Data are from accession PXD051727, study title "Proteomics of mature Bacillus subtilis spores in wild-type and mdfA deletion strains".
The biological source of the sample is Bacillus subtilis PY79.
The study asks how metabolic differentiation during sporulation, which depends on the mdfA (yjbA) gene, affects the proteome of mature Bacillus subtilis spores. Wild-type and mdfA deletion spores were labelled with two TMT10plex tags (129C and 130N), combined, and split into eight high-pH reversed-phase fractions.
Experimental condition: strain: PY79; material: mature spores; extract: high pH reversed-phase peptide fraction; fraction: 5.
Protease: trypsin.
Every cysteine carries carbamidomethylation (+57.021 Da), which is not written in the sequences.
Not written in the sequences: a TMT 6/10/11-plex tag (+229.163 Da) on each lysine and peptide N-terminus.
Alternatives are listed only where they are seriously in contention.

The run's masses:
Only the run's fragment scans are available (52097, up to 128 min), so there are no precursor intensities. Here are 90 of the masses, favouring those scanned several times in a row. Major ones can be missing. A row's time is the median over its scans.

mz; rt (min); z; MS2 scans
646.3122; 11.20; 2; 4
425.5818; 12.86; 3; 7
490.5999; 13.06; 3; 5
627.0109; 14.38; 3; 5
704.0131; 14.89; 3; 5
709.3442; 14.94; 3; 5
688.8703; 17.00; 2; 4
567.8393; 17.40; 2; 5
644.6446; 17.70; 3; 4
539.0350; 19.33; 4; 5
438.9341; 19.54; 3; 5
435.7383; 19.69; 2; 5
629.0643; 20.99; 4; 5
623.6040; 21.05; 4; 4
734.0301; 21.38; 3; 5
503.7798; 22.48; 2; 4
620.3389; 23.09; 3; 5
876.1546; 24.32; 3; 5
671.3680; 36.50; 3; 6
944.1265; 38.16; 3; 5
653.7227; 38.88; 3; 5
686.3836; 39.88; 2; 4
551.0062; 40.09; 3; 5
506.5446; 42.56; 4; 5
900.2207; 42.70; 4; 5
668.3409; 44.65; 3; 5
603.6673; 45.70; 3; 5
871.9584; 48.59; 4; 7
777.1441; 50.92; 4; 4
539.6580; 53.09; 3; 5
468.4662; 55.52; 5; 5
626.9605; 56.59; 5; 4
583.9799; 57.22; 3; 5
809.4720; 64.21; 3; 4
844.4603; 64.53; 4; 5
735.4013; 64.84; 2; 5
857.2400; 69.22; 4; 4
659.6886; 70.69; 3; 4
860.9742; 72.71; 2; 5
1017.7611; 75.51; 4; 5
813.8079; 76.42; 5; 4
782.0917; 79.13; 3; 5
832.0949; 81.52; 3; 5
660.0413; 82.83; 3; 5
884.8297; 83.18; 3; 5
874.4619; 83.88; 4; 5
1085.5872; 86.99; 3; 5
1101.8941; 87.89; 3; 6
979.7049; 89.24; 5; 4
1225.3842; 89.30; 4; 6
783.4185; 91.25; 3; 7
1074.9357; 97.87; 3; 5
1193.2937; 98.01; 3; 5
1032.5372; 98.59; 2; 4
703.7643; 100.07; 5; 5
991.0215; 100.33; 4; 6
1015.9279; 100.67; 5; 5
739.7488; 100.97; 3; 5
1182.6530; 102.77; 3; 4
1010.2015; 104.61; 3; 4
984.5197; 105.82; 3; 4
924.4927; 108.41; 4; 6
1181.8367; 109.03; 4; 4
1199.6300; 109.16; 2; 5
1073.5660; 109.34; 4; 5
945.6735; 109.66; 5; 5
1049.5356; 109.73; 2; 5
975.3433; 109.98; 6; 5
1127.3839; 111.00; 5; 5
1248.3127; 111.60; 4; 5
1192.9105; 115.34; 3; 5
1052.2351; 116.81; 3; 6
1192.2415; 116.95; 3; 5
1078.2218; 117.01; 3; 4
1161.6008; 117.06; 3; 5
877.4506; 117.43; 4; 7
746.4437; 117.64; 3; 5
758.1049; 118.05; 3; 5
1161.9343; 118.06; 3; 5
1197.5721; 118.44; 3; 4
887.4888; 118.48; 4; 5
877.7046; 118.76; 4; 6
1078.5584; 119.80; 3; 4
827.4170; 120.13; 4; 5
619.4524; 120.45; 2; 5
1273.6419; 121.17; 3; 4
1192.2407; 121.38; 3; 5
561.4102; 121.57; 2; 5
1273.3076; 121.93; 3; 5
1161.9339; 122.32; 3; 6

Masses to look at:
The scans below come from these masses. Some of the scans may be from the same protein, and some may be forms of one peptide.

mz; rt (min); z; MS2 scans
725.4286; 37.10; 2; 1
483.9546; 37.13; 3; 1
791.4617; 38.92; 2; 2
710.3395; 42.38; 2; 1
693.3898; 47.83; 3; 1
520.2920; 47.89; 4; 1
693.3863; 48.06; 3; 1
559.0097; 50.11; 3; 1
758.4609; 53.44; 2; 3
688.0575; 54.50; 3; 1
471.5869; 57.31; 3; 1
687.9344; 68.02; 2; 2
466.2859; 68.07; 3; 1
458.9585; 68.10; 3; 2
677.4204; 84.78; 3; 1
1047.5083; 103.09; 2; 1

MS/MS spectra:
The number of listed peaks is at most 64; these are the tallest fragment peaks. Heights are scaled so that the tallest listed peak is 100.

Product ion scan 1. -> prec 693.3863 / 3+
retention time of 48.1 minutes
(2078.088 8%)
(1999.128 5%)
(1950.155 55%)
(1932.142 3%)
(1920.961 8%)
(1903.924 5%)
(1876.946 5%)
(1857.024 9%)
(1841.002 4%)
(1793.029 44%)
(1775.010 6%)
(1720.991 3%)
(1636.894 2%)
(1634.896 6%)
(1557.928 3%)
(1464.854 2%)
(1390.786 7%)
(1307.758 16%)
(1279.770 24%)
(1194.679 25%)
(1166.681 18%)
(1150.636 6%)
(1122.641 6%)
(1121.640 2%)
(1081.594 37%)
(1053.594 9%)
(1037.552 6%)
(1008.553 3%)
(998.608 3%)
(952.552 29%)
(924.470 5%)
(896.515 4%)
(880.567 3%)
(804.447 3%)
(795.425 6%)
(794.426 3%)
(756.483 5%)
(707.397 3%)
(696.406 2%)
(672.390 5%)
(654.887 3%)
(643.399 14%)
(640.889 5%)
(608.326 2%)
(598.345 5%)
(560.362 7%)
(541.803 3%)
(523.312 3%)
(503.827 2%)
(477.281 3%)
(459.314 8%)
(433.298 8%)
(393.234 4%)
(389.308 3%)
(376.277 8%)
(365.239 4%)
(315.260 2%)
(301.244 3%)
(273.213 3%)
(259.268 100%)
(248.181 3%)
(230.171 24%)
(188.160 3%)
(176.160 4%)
Fragment annotation: y1 376.277 | y2 523.312 | b1 393.234 | b4 952.552 | b5 1081.594 | b6 1194.679 | b7 1307.758 | y2-CH4SO 459.314 | y3-CH4SO 560.362 | y4-CH4SO 707.397 | a1 365.239 | a5 1053.594 | a6 1166.681 | a7 1279.770 | whole tag 230.171
Possible sequences:
  YSKDELIM(ox)TM(ox)K - very strong, 99%

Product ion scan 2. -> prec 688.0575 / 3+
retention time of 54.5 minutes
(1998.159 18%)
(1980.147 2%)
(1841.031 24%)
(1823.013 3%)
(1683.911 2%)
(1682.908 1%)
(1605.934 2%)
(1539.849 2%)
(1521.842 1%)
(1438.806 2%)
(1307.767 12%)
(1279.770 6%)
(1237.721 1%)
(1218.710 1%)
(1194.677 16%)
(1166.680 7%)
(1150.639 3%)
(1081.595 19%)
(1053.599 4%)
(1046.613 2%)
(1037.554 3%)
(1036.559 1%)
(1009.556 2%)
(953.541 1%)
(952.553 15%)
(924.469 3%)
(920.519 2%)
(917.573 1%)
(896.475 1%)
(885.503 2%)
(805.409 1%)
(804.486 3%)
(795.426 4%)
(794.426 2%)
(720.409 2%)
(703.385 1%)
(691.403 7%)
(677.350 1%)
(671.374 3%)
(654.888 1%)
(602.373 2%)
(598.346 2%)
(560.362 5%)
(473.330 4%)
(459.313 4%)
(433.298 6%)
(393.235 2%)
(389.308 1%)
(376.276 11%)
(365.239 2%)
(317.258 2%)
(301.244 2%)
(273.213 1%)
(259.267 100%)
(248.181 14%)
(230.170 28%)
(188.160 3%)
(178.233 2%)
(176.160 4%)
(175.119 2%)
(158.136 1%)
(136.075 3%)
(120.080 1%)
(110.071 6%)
Against scan 1, the neutral mass is about 15.99 Da lighter. The peaks in common include that scan's b1, b4, b5, b6, b7 and y1.
Fragment annotation: y1 376.276 | b1 393.235 | b4 952.553 | b5 1081.595 | b6 1194.677 | b7 1307.767 | b8 1438.806 | b9 1539.849 | y2-CH4SO 459.313 | y3-CH4SO 560.362 | y4-CH4SO 691.403 | y5-CH4SO 804.486 | y6-CH4SO 917.573 | y7-CH4SO 1046.613 | y10-CH4SO 1605.934 | b9-H2O 1521.842 | a1 365.239 | a5 1053.599 | a6 1166.680 | a7 1279.770 | immonium Y 136.075 | whole tag 230.170
Possible sequences:
  YSKDELIMTM(ox)K - very strong, 98%

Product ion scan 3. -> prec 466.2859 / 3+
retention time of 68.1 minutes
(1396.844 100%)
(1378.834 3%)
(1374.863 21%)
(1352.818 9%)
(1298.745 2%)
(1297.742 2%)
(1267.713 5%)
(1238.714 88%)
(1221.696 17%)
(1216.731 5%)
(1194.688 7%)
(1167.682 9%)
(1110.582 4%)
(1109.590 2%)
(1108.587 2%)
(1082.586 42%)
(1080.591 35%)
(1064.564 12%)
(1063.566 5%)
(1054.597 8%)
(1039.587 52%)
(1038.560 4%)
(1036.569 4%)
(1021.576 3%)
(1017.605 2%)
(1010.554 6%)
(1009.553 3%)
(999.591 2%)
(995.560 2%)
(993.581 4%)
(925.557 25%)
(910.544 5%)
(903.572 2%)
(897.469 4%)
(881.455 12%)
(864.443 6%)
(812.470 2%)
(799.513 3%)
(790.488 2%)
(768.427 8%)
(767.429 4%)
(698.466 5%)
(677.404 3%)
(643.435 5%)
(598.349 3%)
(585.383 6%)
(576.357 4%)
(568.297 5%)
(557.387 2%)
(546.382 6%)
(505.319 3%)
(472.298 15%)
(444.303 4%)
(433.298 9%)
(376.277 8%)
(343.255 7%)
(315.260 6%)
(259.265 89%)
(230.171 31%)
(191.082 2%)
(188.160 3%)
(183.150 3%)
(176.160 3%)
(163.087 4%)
Fragment annotation: y1 376.277 | y5 812.470 | y6 925.557 | y7 1054.597 | b1 343.255 | b2 472.298 | b3 585.383 | b4 698.466 | b5 799.513 | b7 1021.576 | a1 315.260 | a2 444.303 | a3 557.387 | a7 993.581 | precursor 1396.844 | whole tag 230.171
Possible sequences:
  LEILTAEK, carrying a sodium ion in place of a proton (+21.982 Da) at an undetermined site - weak, 40%
  anything else - weak, 60%

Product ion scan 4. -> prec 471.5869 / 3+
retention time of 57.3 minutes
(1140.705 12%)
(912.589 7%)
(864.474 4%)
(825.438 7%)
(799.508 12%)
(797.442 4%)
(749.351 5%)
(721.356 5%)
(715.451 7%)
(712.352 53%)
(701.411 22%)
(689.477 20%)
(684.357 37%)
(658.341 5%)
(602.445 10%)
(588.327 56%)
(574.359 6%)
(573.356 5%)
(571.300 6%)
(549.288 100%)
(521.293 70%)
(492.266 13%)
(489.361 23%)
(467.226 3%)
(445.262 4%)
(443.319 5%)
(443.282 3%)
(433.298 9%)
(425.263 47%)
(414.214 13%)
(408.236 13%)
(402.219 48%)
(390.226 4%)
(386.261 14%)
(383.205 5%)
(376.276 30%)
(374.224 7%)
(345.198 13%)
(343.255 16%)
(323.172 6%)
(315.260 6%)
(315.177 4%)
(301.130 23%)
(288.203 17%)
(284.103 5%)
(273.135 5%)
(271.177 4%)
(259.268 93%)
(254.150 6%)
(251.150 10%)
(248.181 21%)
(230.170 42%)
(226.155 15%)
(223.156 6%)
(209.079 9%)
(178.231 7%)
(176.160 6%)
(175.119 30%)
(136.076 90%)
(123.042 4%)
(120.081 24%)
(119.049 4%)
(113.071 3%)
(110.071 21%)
Fragment annotation: y1 175.119 | y2 288.203 | y3 425.263 | y4 588.327 | y5 701.411 | y6 864.474 | b1 345.198 | b2 402.219 | b3 549.288 | b4 712.352 | b5 825.438 | y2-NH3 271.177 | y3-NH3 408.236 | y4-NH3 571.300 | a2 374.224 | a3 521.293 | a4 684.357 | a5 797.442 | int HL-CO 223.156 | int HL 251.150 | int YH-CO 273.135 | int YH 301.130 | int LYH 414.214 | immonium H 110.071 | immonium F 120.081 | immonium Y 136.076 | whole tag 230.170
Possible sequences:
  DGFYLYHLR - very strong, 99%

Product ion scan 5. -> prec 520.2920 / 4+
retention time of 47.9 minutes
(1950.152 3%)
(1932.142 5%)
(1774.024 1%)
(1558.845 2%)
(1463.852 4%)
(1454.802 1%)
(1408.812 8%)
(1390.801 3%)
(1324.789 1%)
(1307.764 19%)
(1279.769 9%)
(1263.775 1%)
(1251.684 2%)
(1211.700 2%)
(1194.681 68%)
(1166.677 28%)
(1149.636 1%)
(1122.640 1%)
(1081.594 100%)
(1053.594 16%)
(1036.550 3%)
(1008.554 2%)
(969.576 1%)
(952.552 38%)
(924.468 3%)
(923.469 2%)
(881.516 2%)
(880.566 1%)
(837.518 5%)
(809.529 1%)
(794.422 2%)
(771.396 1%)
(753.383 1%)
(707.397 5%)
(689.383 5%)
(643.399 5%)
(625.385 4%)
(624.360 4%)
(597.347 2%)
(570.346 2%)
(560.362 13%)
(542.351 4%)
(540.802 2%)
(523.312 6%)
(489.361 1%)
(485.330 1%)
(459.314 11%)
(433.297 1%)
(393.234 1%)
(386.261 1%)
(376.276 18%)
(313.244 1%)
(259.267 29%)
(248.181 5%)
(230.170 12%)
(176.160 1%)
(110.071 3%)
Same neutral mass as scan 1, at another charge and at about the same time. The peaks in common include that scan's b1, b4, b5, b6, b7, y1 and y2.
Fragment annotation: y1 376.276 | y2 523.312 | y3 624.360 | y4 771.396 | b1 393.234 | b3 837.518 | b4 952.552 | b5 1081.594 | b6 1194.681 | b7 1307.764 | b8 1454.802 | y2-CH4SO 459.314 | y3-CH4SO 560.362 | y4-CH4SO 707.397 | y4-H2O 753.383 | b8-CH4SO 1390.801 | a3 809.529 | a5 1053.594 | a6 1166.677 | a7 1279.769 | whole tag 230.170
Possible sequences:
  YSKDELIM(ox)TM(ox)K - very strong, 99%

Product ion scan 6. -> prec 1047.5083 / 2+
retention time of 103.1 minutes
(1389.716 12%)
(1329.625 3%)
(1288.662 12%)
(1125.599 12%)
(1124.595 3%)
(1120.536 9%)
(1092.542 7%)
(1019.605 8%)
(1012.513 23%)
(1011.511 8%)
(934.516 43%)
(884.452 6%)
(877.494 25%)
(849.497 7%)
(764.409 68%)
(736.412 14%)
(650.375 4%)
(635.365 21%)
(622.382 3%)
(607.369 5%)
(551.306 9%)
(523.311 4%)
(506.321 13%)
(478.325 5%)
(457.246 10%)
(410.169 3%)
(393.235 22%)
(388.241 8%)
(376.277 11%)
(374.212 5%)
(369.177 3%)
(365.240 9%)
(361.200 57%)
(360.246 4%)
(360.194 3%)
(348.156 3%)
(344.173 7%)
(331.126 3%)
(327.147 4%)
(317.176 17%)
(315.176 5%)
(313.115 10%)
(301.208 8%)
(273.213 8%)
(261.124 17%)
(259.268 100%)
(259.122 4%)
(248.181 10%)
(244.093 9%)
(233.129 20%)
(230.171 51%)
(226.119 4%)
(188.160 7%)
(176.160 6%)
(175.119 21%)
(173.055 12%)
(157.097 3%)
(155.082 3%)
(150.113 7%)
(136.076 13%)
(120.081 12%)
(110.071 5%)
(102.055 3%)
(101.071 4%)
Fragment annotation: y1 175.119 | y2 361.200 | y9 1329.625 | b1 301.208 | b2 388.241 | b3 551.306 | b4 650.375 | b7 1120.536 | y2-NH3 344.173 | b6-H2O 884.452 | a1 273.213 | a2 360.246 | a3 523.311 | a4 622.382 | a7 1092.542 | immonium H 110.071 | immonium Y 136.076 | whole tag 230.171
Possible sequences:
  ASYVDHW(diox)WNVVDWR - strong, 85%
  anything else - very weak, 15%

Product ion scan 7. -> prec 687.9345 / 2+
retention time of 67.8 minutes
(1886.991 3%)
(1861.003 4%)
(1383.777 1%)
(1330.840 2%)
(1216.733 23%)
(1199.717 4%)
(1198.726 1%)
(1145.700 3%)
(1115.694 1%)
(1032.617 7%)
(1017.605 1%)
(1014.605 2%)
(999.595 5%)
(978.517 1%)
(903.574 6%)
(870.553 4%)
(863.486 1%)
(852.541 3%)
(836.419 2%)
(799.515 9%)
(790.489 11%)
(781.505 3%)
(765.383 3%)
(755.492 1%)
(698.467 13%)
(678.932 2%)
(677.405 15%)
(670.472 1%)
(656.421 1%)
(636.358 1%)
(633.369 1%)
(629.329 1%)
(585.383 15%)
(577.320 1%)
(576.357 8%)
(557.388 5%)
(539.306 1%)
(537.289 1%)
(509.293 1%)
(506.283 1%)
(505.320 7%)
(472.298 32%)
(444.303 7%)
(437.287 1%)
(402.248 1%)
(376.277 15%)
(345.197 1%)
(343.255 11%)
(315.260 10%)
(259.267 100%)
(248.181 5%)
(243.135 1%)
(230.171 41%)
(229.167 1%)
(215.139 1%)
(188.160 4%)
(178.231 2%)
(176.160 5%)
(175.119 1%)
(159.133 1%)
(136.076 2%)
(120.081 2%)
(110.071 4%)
Fragment annotation: y1 376.277 | y2 505.320 | y3 576.357 | y4 677.405 | y5 790.489 | y6 903.574 | y7 1032.617 | b1 343.255 | b2 472.298 | b3 585.383 | b4 698.467 | b5 799.515 | b6 870.553 | b7 999.595 | y7-H2O 1014.605 | b5-H2O 781.505 | b6-H2O 852.541 | a1 315.260 | a2 444.303 | a3 557.388 | a4 670.472 | precursor-H2O++ 678.932 | int LT 215.139 | int EI 243.135 | whole tag 230.171
Possible sequences:
  LEILTAEK - very strong, 99%

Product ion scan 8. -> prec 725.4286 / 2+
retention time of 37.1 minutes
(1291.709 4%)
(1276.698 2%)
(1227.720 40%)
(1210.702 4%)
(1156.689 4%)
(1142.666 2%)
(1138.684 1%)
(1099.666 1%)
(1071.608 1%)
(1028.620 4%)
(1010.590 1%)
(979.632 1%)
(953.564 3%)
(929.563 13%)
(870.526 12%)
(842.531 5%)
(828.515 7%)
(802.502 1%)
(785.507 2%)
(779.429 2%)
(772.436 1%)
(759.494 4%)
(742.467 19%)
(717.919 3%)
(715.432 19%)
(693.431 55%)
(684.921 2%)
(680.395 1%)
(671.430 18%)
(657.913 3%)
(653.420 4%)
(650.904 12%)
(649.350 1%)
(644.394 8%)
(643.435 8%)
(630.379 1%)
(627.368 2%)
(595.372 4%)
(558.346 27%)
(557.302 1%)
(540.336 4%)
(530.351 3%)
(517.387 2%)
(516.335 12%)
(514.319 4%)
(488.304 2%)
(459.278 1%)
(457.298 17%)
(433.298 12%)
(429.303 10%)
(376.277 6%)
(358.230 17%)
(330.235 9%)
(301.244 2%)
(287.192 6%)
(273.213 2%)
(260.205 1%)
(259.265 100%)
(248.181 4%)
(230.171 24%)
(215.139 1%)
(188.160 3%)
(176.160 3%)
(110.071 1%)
Fragment annotation: y1 376.277 | y2 433.298 | y5 779.429 | b1 287.192 | b2 358.230 | b3 457.298 | b4 558.346 | b5 671.430 | b6 742.467 | b7 870.526 | y3-CH4SO 516.335 | y4-CH4SO 644.394 | y5-CH4SO 715.432 | y6-CH4SO 828.515 | y7-CH4SO 929.563 | y9-CH4SO 1099.666 | b4-H2O 540.336 | b5-H2O 653.420 | b8-CH4SO 953.564 | b9-CH4SO 1010.590 | a2 330.235 | a3 429.303 | a4 530.351 | a5 643.435 | a7 842.531 | precursor-CH4SO++ 693.431 | whole tag 230.171
Possible sequences:
  GAVTIAQM(ox)GK - very strong, 99%

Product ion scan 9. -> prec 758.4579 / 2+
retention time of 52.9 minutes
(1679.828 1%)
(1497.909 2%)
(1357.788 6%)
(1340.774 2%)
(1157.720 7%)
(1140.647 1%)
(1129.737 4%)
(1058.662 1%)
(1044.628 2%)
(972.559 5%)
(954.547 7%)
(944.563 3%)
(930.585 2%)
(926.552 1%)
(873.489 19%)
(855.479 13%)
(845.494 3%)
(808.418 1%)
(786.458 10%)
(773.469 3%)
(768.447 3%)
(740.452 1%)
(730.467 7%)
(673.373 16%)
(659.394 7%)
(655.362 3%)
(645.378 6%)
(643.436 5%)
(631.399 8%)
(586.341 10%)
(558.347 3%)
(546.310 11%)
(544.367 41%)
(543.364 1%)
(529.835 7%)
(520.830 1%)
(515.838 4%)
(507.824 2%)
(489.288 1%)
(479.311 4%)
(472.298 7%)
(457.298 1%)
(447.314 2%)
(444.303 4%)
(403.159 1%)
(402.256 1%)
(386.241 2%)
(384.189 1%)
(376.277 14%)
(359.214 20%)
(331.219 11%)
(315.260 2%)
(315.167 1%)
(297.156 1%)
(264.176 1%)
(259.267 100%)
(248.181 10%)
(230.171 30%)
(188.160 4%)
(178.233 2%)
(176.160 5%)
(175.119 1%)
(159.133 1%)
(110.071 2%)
Fragment annotation: y1 376.277 | y2 447.314 | y3 544.367 | y4 643.436 | y5 730.467 | y7 930.585 | y8 1044.628 | y9 1157.720 | b1 359.214 | b2 472.298 | b3 586.341 | b4 673.373 | b5 786.458 | b6 873.489 | b7 972.559 | b9 1140.647 | b4-H2O 655.362 | b5-H2O 768.447 | b6-H2O 855.479 | b7-H2O 954.547 | a1 331.219 | a2 444.303 | a3 558.347 | a4 645.378 | a6 845.494 | a7 944.563 | int INS-H2O 297.156 | int INS 315.167 | whole tag 230.171
Possible sequences:
  EINSISVPAK - very strong, 99%

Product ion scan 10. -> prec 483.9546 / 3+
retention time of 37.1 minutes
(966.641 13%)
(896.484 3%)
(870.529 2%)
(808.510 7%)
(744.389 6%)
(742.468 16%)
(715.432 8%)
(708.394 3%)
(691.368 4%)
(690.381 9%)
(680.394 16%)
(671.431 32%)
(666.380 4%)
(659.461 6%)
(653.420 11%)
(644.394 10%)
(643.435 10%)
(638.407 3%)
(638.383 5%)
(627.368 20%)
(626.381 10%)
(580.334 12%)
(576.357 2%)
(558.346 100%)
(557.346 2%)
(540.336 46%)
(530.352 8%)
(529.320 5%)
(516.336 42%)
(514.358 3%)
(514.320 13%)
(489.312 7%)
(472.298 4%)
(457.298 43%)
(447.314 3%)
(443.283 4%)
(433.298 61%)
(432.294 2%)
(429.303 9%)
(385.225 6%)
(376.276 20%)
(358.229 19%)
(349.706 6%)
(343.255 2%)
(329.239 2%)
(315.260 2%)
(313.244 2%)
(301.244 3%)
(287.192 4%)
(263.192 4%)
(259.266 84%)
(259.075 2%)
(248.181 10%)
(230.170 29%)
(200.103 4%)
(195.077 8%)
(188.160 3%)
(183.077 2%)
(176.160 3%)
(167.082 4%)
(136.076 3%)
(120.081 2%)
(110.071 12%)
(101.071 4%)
The same neutral mass as scan 8, at another charge and at about the same time. Recurring here: that scan's b2, b3, b4, b5, b6, b7, y1 and y2.
Fragment annotation: y1 376.276 | y2 433.298 | y3 580.334 | y4 708.394 | b1 287.192 | b2 358.229 | b3 457.298 | b4 558.346 | b5 671.431 | b6 742.468 | b7 870.529 | y3-CH4SO 516.336 | y4-CH4SO 644.394 | y4-H2O 690.381 | y4-NH3 691.368 | y5-CH4SO 715.432 | b4-H2O 540.336 | b5-H2O 653.420 | a3 429.303 | a4 530.352 | a5 643.435 | int AQ 200.103 | immonium Q 101.071 | whole tag 230.170
Possible sequences:
  GAVTIAQM(ox)GK - very strong, 99%

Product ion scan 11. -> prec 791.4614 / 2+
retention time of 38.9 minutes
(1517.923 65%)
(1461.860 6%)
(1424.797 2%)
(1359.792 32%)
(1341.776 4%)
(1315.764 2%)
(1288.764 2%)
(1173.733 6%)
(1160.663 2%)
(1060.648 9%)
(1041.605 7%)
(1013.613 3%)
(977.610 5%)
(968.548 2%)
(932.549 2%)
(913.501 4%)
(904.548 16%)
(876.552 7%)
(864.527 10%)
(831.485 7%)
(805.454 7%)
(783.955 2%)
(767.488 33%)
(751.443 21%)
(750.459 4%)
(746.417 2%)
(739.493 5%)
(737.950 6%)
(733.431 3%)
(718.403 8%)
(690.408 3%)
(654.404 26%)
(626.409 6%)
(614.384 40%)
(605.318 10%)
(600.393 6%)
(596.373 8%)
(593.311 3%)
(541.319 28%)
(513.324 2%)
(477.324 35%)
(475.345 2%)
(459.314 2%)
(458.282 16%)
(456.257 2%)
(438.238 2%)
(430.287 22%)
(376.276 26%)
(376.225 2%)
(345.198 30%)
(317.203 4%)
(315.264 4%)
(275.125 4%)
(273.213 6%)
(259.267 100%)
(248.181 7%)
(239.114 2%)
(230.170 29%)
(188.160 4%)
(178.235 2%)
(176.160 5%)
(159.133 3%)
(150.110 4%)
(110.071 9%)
Fragment annotation: y1 376.276 | y2 477.324 | y3 614.384 | y4 751.443 | y4++ 376.225 | y5 864.527 | y6 977.610 | b1 345.198 | b2 458.282 | b3 605.318 | b4 718.403 | b5 831.485 | b6 968.548 | y2-H2O 459.314 | y3-H2O 596.373 | y4-H2O 733.431 | y7-CH4SO 1060.648 | y8-CH4SO 1173.733 | b3-CH4SO 541.319 | b4-CH4SO 654.404 | b5-CH4SO 767.488 | b6-CH4SO 904.548 | b7-CH4SO 1041.605 | a1 317.203 | a2 430.287 | a4 690.408 | immonium H 110.071 | whole tag 230.170
Possible sequences:
  DIM(ox)ILHHTK - very strong, 99%

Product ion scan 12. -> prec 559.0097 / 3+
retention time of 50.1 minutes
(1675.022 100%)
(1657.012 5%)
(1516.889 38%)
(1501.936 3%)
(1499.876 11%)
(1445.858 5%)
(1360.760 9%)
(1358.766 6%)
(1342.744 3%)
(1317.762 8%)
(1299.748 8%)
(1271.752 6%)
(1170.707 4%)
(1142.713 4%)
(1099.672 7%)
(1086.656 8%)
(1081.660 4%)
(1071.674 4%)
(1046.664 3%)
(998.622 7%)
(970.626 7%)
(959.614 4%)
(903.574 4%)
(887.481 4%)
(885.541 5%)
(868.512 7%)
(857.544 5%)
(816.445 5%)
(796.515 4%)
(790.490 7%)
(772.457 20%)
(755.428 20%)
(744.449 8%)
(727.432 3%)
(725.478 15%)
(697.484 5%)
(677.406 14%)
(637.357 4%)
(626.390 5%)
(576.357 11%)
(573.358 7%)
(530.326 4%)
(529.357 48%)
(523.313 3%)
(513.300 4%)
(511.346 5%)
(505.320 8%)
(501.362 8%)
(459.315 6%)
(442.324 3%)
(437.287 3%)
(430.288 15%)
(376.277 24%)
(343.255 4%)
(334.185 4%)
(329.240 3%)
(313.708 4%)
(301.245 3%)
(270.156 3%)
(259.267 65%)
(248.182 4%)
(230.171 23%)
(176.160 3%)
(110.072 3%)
Against scan 7, the neutral mass is about 300.15 Da heavier. The peaks in common include scan 7's y1, y2, y3, y4, y5 and y6. Shifted by that mass: that scan's b2 to 772.457 (b5 here), b3 to 885.541 (b6 here), b4 to 998.622 (b7 here), b5 to 1099.672 (b8 here), b6 to 1170.707 (b9 here).
Fragment annotation: y1 376.277 | y2 505.320 | y3 576.357 | y4 677.406 | y5 790.490 | y6 903.574 | y8++ 573.358 | b3 530.326 | b5 772.457 | b6 885.541 | b7 998.622 | b8 1099.672 | b9 1170.707 | b10 1299.748 | b3-NH3 513.300 | b4-NH3 626.390 | b5-NH3 755.428 | b6-NH3 868.512 | b8-H2O 1081.660 | a6 857.544 | a7 970.626 | a8 1071.674 | a9 1142.713 | a10 1271.752 | precursor 1675.022 | whole tag 230.171
Possible sequences:
  SGRLEILTAEK - very strong, 99%
Probably co-isolated: LSVPVAGGENM(ox)K, 3+, precursor 559.32. Ions: b2 430.288 | y2 523.313 | b3 529.357 | y3 637.357 | b5 725.478 | b6 796.515

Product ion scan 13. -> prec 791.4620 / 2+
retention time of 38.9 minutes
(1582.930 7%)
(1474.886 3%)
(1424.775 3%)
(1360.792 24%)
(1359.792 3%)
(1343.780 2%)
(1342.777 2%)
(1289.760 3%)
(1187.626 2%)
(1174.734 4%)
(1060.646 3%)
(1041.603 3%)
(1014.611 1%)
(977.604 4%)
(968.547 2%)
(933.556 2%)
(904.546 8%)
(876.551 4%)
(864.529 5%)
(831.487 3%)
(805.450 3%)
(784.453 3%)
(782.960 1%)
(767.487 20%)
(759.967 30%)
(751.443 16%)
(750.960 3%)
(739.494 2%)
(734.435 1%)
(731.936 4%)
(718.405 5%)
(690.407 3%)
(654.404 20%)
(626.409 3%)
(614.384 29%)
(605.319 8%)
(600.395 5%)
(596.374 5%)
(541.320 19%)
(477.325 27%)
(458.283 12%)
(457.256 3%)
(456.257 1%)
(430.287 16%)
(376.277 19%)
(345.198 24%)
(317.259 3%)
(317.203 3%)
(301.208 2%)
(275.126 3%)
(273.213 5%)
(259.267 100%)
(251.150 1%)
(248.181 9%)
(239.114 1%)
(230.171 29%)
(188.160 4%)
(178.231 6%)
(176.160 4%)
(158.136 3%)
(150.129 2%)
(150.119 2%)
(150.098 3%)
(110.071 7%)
The same precursor as scan 11 and at about the same time. Shared peaks include that scan's b5, b6, y1, y2, y3, y4, y5 and y6.
Fragment annotation: y1 376.277 | y2 477.325 | y3 614.384 | y4 751.443 | y5 864.529 | y6 977.604 | b1 345.198 | b2 458.283 | b3 605.319 | b4 718.405 | b5 831.487 | b6 968.547 | y3-H2O 596.374 | y7-CH4SO 1060.646 | b3-CH4SO 541.320 | b4-CH4SO 654.404 | b5-CH4SO 767.487 | b6-CH4SO 904.546 | b7-CH4SO 1041.603 | a1 317.203 | a2 430.287 | a4 690.407 | immonium H 110.071 | whole tag 230.171
Possible sequences:
  DIM(ox)ILHHTK - very strong, 99%

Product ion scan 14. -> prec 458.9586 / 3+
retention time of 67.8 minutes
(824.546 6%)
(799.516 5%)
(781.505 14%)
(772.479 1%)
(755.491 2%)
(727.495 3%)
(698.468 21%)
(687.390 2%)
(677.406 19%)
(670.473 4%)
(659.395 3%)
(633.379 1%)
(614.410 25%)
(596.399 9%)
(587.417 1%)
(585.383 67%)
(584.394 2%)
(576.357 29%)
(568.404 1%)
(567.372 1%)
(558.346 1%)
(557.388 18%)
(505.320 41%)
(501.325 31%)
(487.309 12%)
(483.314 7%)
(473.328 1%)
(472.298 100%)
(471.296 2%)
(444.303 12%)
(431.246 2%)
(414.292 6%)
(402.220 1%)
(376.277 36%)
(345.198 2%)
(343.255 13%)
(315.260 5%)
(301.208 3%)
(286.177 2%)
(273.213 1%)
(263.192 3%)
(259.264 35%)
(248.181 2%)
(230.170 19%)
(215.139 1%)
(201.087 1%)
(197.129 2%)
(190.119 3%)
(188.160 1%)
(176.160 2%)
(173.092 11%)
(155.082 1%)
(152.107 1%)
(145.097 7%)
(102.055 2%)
The same neutral mass as scan 7, in a different charge state and at about the same time. Recurring here: scan 7's b2, b3, b4, b5, y1, y2, y3 and y4.
Fragment annotation: y1 376.277 | y2 505.320 | y3 576.357 | y4 677.406 | b1 343.255 | b2 472.298 | b3 585.383 | b4 698.468 | b5 799.516 | y2-H2O 487.309 | y3-H2O 558.346 | y4-H2O 659.395 | y5-H2O 772.479 | b3-H2O 567.372 | b5-H2O 781.505 | a1 315.260 | a2 444.303 | a3 557.388 | a4 670.473 | int TA-CO 145.097 | int TA-H2O 155.082 | int TA 173.092 | int LT-H2O 197.129 | int AE 201.087 | int LT 215.139 | int LTA 286.177 | immonium E 102.055 | whole tag 230.170
Possible sequences:
  LEILTAEK - very strong, 99%

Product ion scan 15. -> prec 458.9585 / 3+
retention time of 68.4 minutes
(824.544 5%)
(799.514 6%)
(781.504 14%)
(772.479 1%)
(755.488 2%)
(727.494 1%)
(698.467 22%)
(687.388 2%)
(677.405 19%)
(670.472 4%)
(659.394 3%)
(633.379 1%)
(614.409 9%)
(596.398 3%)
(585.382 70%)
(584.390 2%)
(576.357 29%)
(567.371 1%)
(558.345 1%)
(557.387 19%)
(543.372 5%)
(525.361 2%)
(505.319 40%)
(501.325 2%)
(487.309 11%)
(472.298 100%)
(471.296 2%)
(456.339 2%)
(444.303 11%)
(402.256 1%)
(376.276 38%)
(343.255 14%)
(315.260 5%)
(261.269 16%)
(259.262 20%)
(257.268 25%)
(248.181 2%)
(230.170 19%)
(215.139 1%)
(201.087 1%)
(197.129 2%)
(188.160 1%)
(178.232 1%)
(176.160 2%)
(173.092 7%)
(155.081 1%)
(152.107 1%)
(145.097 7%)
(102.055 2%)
Same precursor as scan 14. Recurring here: that scan's b2, b3, b4, b5, y1, y2, y3 and y4.
Fragment annotation: y1 376.276 | y2 505.319 | y3 576.357 | y4 677.405 | b1 343.255 | b2 472.298 | b3 585.382 | b4 698.467 | b5 799.514 | y2-H2O 487.309 | y3-H2O 558.345 | y4-H2O 659.394 | y5-H2O 772.479 | b3-H2O 567.371 | b5-H2O 781.504 | a1 315.260 | a2 444.303 | a3 557.387 | a4 670.472 | int TA-CO 145.097 | int TA-H2O 155.081 | int TA 173.092 | int LT-H2O 197.129 | int AE 201.087 | int LT 215.139 | immonium E 102.055 | whole tag 230.170
Possible sequences:
  LEILTAEK - very strong, 99%

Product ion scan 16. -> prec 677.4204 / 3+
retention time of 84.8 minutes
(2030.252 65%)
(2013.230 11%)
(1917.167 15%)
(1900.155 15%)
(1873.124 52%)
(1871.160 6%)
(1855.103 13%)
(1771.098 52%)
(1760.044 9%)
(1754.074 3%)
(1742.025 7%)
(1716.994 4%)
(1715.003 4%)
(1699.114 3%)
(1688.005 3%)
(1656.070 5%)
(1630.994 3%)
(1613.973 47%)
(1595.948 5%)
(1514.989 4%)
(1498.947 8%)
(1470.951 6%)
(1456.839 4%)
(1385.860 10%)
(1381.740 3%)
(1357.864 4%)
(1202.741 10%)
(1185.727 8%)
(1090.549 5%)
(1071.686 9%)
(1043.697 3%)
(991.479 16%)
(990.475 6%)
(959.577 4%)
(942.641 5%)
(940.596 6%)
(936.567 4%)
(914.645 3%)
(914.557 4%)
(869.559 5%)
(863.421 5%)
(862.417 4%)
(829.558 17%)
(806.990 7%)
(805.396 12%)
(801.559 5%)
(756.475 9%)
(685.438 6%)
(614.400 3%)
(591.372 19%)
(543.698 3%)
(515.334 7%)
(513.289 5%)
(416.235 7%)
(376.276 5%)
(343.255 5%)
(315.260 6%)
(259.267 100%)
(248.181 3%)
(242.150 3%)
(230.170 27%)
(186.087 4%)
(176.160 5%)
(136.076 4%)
Fragment annotation: y6 959.577 | y10 1688.005 | b1 343.255 | b3 829.558 | b4 942.641 | b5 1071.686 | b6 1185.727 | b8 1656.070 | b9 1771.098 | y2-H2O 242.150 | b9-NH3 1754.074 | a1 315.260 | a3 801.559 | a4 914.645 | precursor 2030.252 | whole tag 230.170
Possible sequences:
  IKELENKLDQL - very strong, 99%
Probably co-isolated: GEPYEGQVAIAAVILNR, 3+, precursor 677.05. Ions: b2 416.235 | b3 513.289 | y4 515.334 | y5 614.400 | y6 685.438 | y7 756.475 | b5 805.396 | b6 862.417 | y8 869.559 | y9 940.596 | b7 990.475

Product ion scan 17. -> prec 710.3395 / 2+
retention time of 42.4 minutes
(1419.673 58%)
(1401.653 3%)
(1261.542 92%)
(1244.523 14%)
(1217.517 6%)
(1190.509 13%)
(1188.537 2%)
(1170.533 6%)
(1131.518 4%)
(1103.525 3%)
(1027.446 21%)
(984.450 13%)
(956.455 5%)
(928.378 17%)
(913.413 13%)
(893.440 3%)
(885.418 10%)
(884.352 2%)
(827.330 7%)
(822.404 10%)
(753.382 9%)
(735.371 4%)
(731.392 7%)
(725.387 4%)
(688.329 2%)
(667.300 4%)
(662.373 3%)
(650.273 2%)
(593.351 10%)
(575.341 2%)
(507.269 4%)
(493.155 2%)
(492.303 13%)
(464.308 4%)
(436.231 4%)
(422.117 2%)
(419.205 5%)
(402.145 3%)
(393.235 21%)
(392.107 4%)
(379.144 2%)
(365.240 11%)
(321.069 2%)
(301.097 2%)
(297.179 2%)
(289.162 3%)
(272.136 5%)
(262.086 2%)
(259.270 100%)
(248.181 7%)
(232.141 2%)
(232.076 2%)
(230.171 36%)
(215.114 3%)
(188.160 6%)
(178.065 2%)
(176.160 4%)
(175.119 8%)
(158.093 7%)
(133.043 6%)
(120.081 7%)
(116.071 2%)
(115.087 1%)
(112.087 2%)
Fragment annotation: y1 175.119 | y2 232.141 | y3 289.162 | y4 436.231 | y5 507.269 | y6 667.300 | y7 827.330 | y8 928.378 | y9 1027.446 | b1 393.235 | b2 492.303 | b3 593.351 | b4 753.382 | b5 913.413 | b6 984.450 | b7 1131.518 | b8 1188.537 | y1-NH3 158.093 | y2-NH3 215.114 | y3-NH3 272.136 | y4-NH3 419.205 | y6-NH3 650.273 | b3-H2O 575.341 | b4-H2O 735.371 | b8-H2O 1170.533 | a1 365.240 | a2 464.308 | a4 725.387 | a5 885.418 | a6 956.455 | a7 1103.525 | precursor 1419.673 | int CAF 379.144 | int CCA 392.107 | int TCC 422.117 | int TCCA 493.155 | immonium R-NH3 112.087 | immonium F 120.081 | immonium C(cam) 133.043 | whole tag 230.171
Possible sequences:
  YVTCCAFGGR - very strong, 99%

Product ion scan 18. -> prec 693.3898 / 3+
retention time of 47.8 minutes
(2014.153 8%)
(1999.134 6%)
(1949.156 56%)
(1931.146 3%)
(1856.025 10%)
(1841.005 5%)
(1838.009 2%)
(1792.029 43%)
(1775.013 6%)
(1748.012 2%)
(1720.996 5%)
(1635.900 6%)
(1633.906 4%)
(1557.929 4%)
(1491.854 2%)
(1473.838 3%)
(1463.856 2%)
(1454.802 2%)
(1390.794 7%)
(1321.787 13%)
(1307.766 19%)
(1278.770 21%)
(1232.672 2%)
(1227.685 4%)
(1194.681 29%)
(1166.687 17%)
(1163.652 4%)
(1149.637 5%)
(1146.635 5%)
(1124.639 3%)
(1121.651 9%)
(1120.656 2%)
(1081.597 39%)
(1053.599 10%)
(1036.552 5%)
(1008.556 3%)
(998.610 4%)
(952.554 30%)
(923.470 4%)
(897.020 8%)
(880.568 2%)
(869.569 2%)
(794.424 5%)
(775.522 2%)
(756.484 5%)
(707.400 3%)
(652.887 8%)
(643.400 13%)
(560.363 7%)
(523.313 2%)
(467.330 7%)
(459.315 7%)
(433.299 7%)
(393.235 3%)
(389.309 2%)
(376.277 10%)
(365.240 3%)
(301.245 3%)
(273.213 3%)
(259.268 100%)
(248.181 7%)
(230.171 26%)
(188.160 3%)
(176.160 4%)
Same neutral mass as scan 5, at another charge and at about the same time. The peaks in common include scan 5's b1, b4, b5, b6, b7, b8, y1 and y2.
Fragment annotation: y1 376.277 | y2 523.313 | b1 393.235 | b4 952.554 | b5 1081.597 | b6 1194.681 | b7 1307.766 | b8 1454.802 | y2-CH4SO 459.315 | y3-CH4SO 560.363 | y4-CH4SO 707.400 | b8-CH4SO 1390.794 | b9-CH4SO 1491.854 | a1 365.240 | a5 1053.599 | a6 1166.687 | whole tag 230.171
Possible sequences:
  YSKDELIM(ox)TM(ox)K - very strong, 99%

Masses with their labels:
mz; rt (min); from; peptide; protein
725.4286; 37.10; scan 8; GAVTIAQM(ox)GK; plsC
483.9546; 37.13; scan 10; GAVTIAQM(ox)GK; plsC
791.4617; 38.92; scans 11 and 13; DIM(ox)ILHHTK; sodF
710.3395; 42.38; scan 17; YVTCCAFGGR; yvrE
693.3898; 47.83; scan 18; YSKDELIM(ox)TM(ox)K; yvrE
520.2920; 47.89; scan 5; YSKDELIM(ox)TM(ox)K; yvrE
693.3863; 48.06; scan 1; YSKDELIM(ox)TM(ox)K; yvrE
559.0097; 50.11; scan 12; SGRLEILTAEK; sodF
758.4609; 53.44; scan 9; EINSISVPAK; yvrE
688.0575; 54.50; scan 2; YSKDELIMTM(ox)K; yvrE
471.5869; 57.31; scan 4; DGFYLYHLR; yvrE
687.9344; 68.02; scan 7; LEILTAEK; sodF
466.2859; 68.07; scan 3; LEILTAEK with a sodium ion in place of a proton (+21.982 Da) (unlocalised) (only a guess); sodF, if the peptide is right
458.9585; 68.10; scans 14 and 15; LEILTAEK; sodF
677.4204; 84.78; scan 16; IKELENKLDQL; plsC
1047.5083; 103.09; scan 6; ASYVDHW(diox)WNVVDWR; sodF

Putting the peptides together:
- Scans 1, 2, 4, 5, 9, 17 and 18: 4 peptides of Putative sugar lactone lactonase YvrE (yvrE, O34940). These scans cover residues 61-80 and 226-245 of its 292 residues.
- Scans 6, 7, 11, 12, 13, 14 and 15: 4 peptides of Probable superoxide dismutase [Fe] (sodF, O35023). These scans cover residues 99-107, 210-220 and 251-264 of its 281 residues. Scan 3 may belong here too.
- Scans 8, 10 and 16: 2 peptides of 1-acyl-sn-glycerol-3-phosphate acyltransferase (plsC, O07584). These scans cover residues 124-133 and 189-199 of its 199 residues.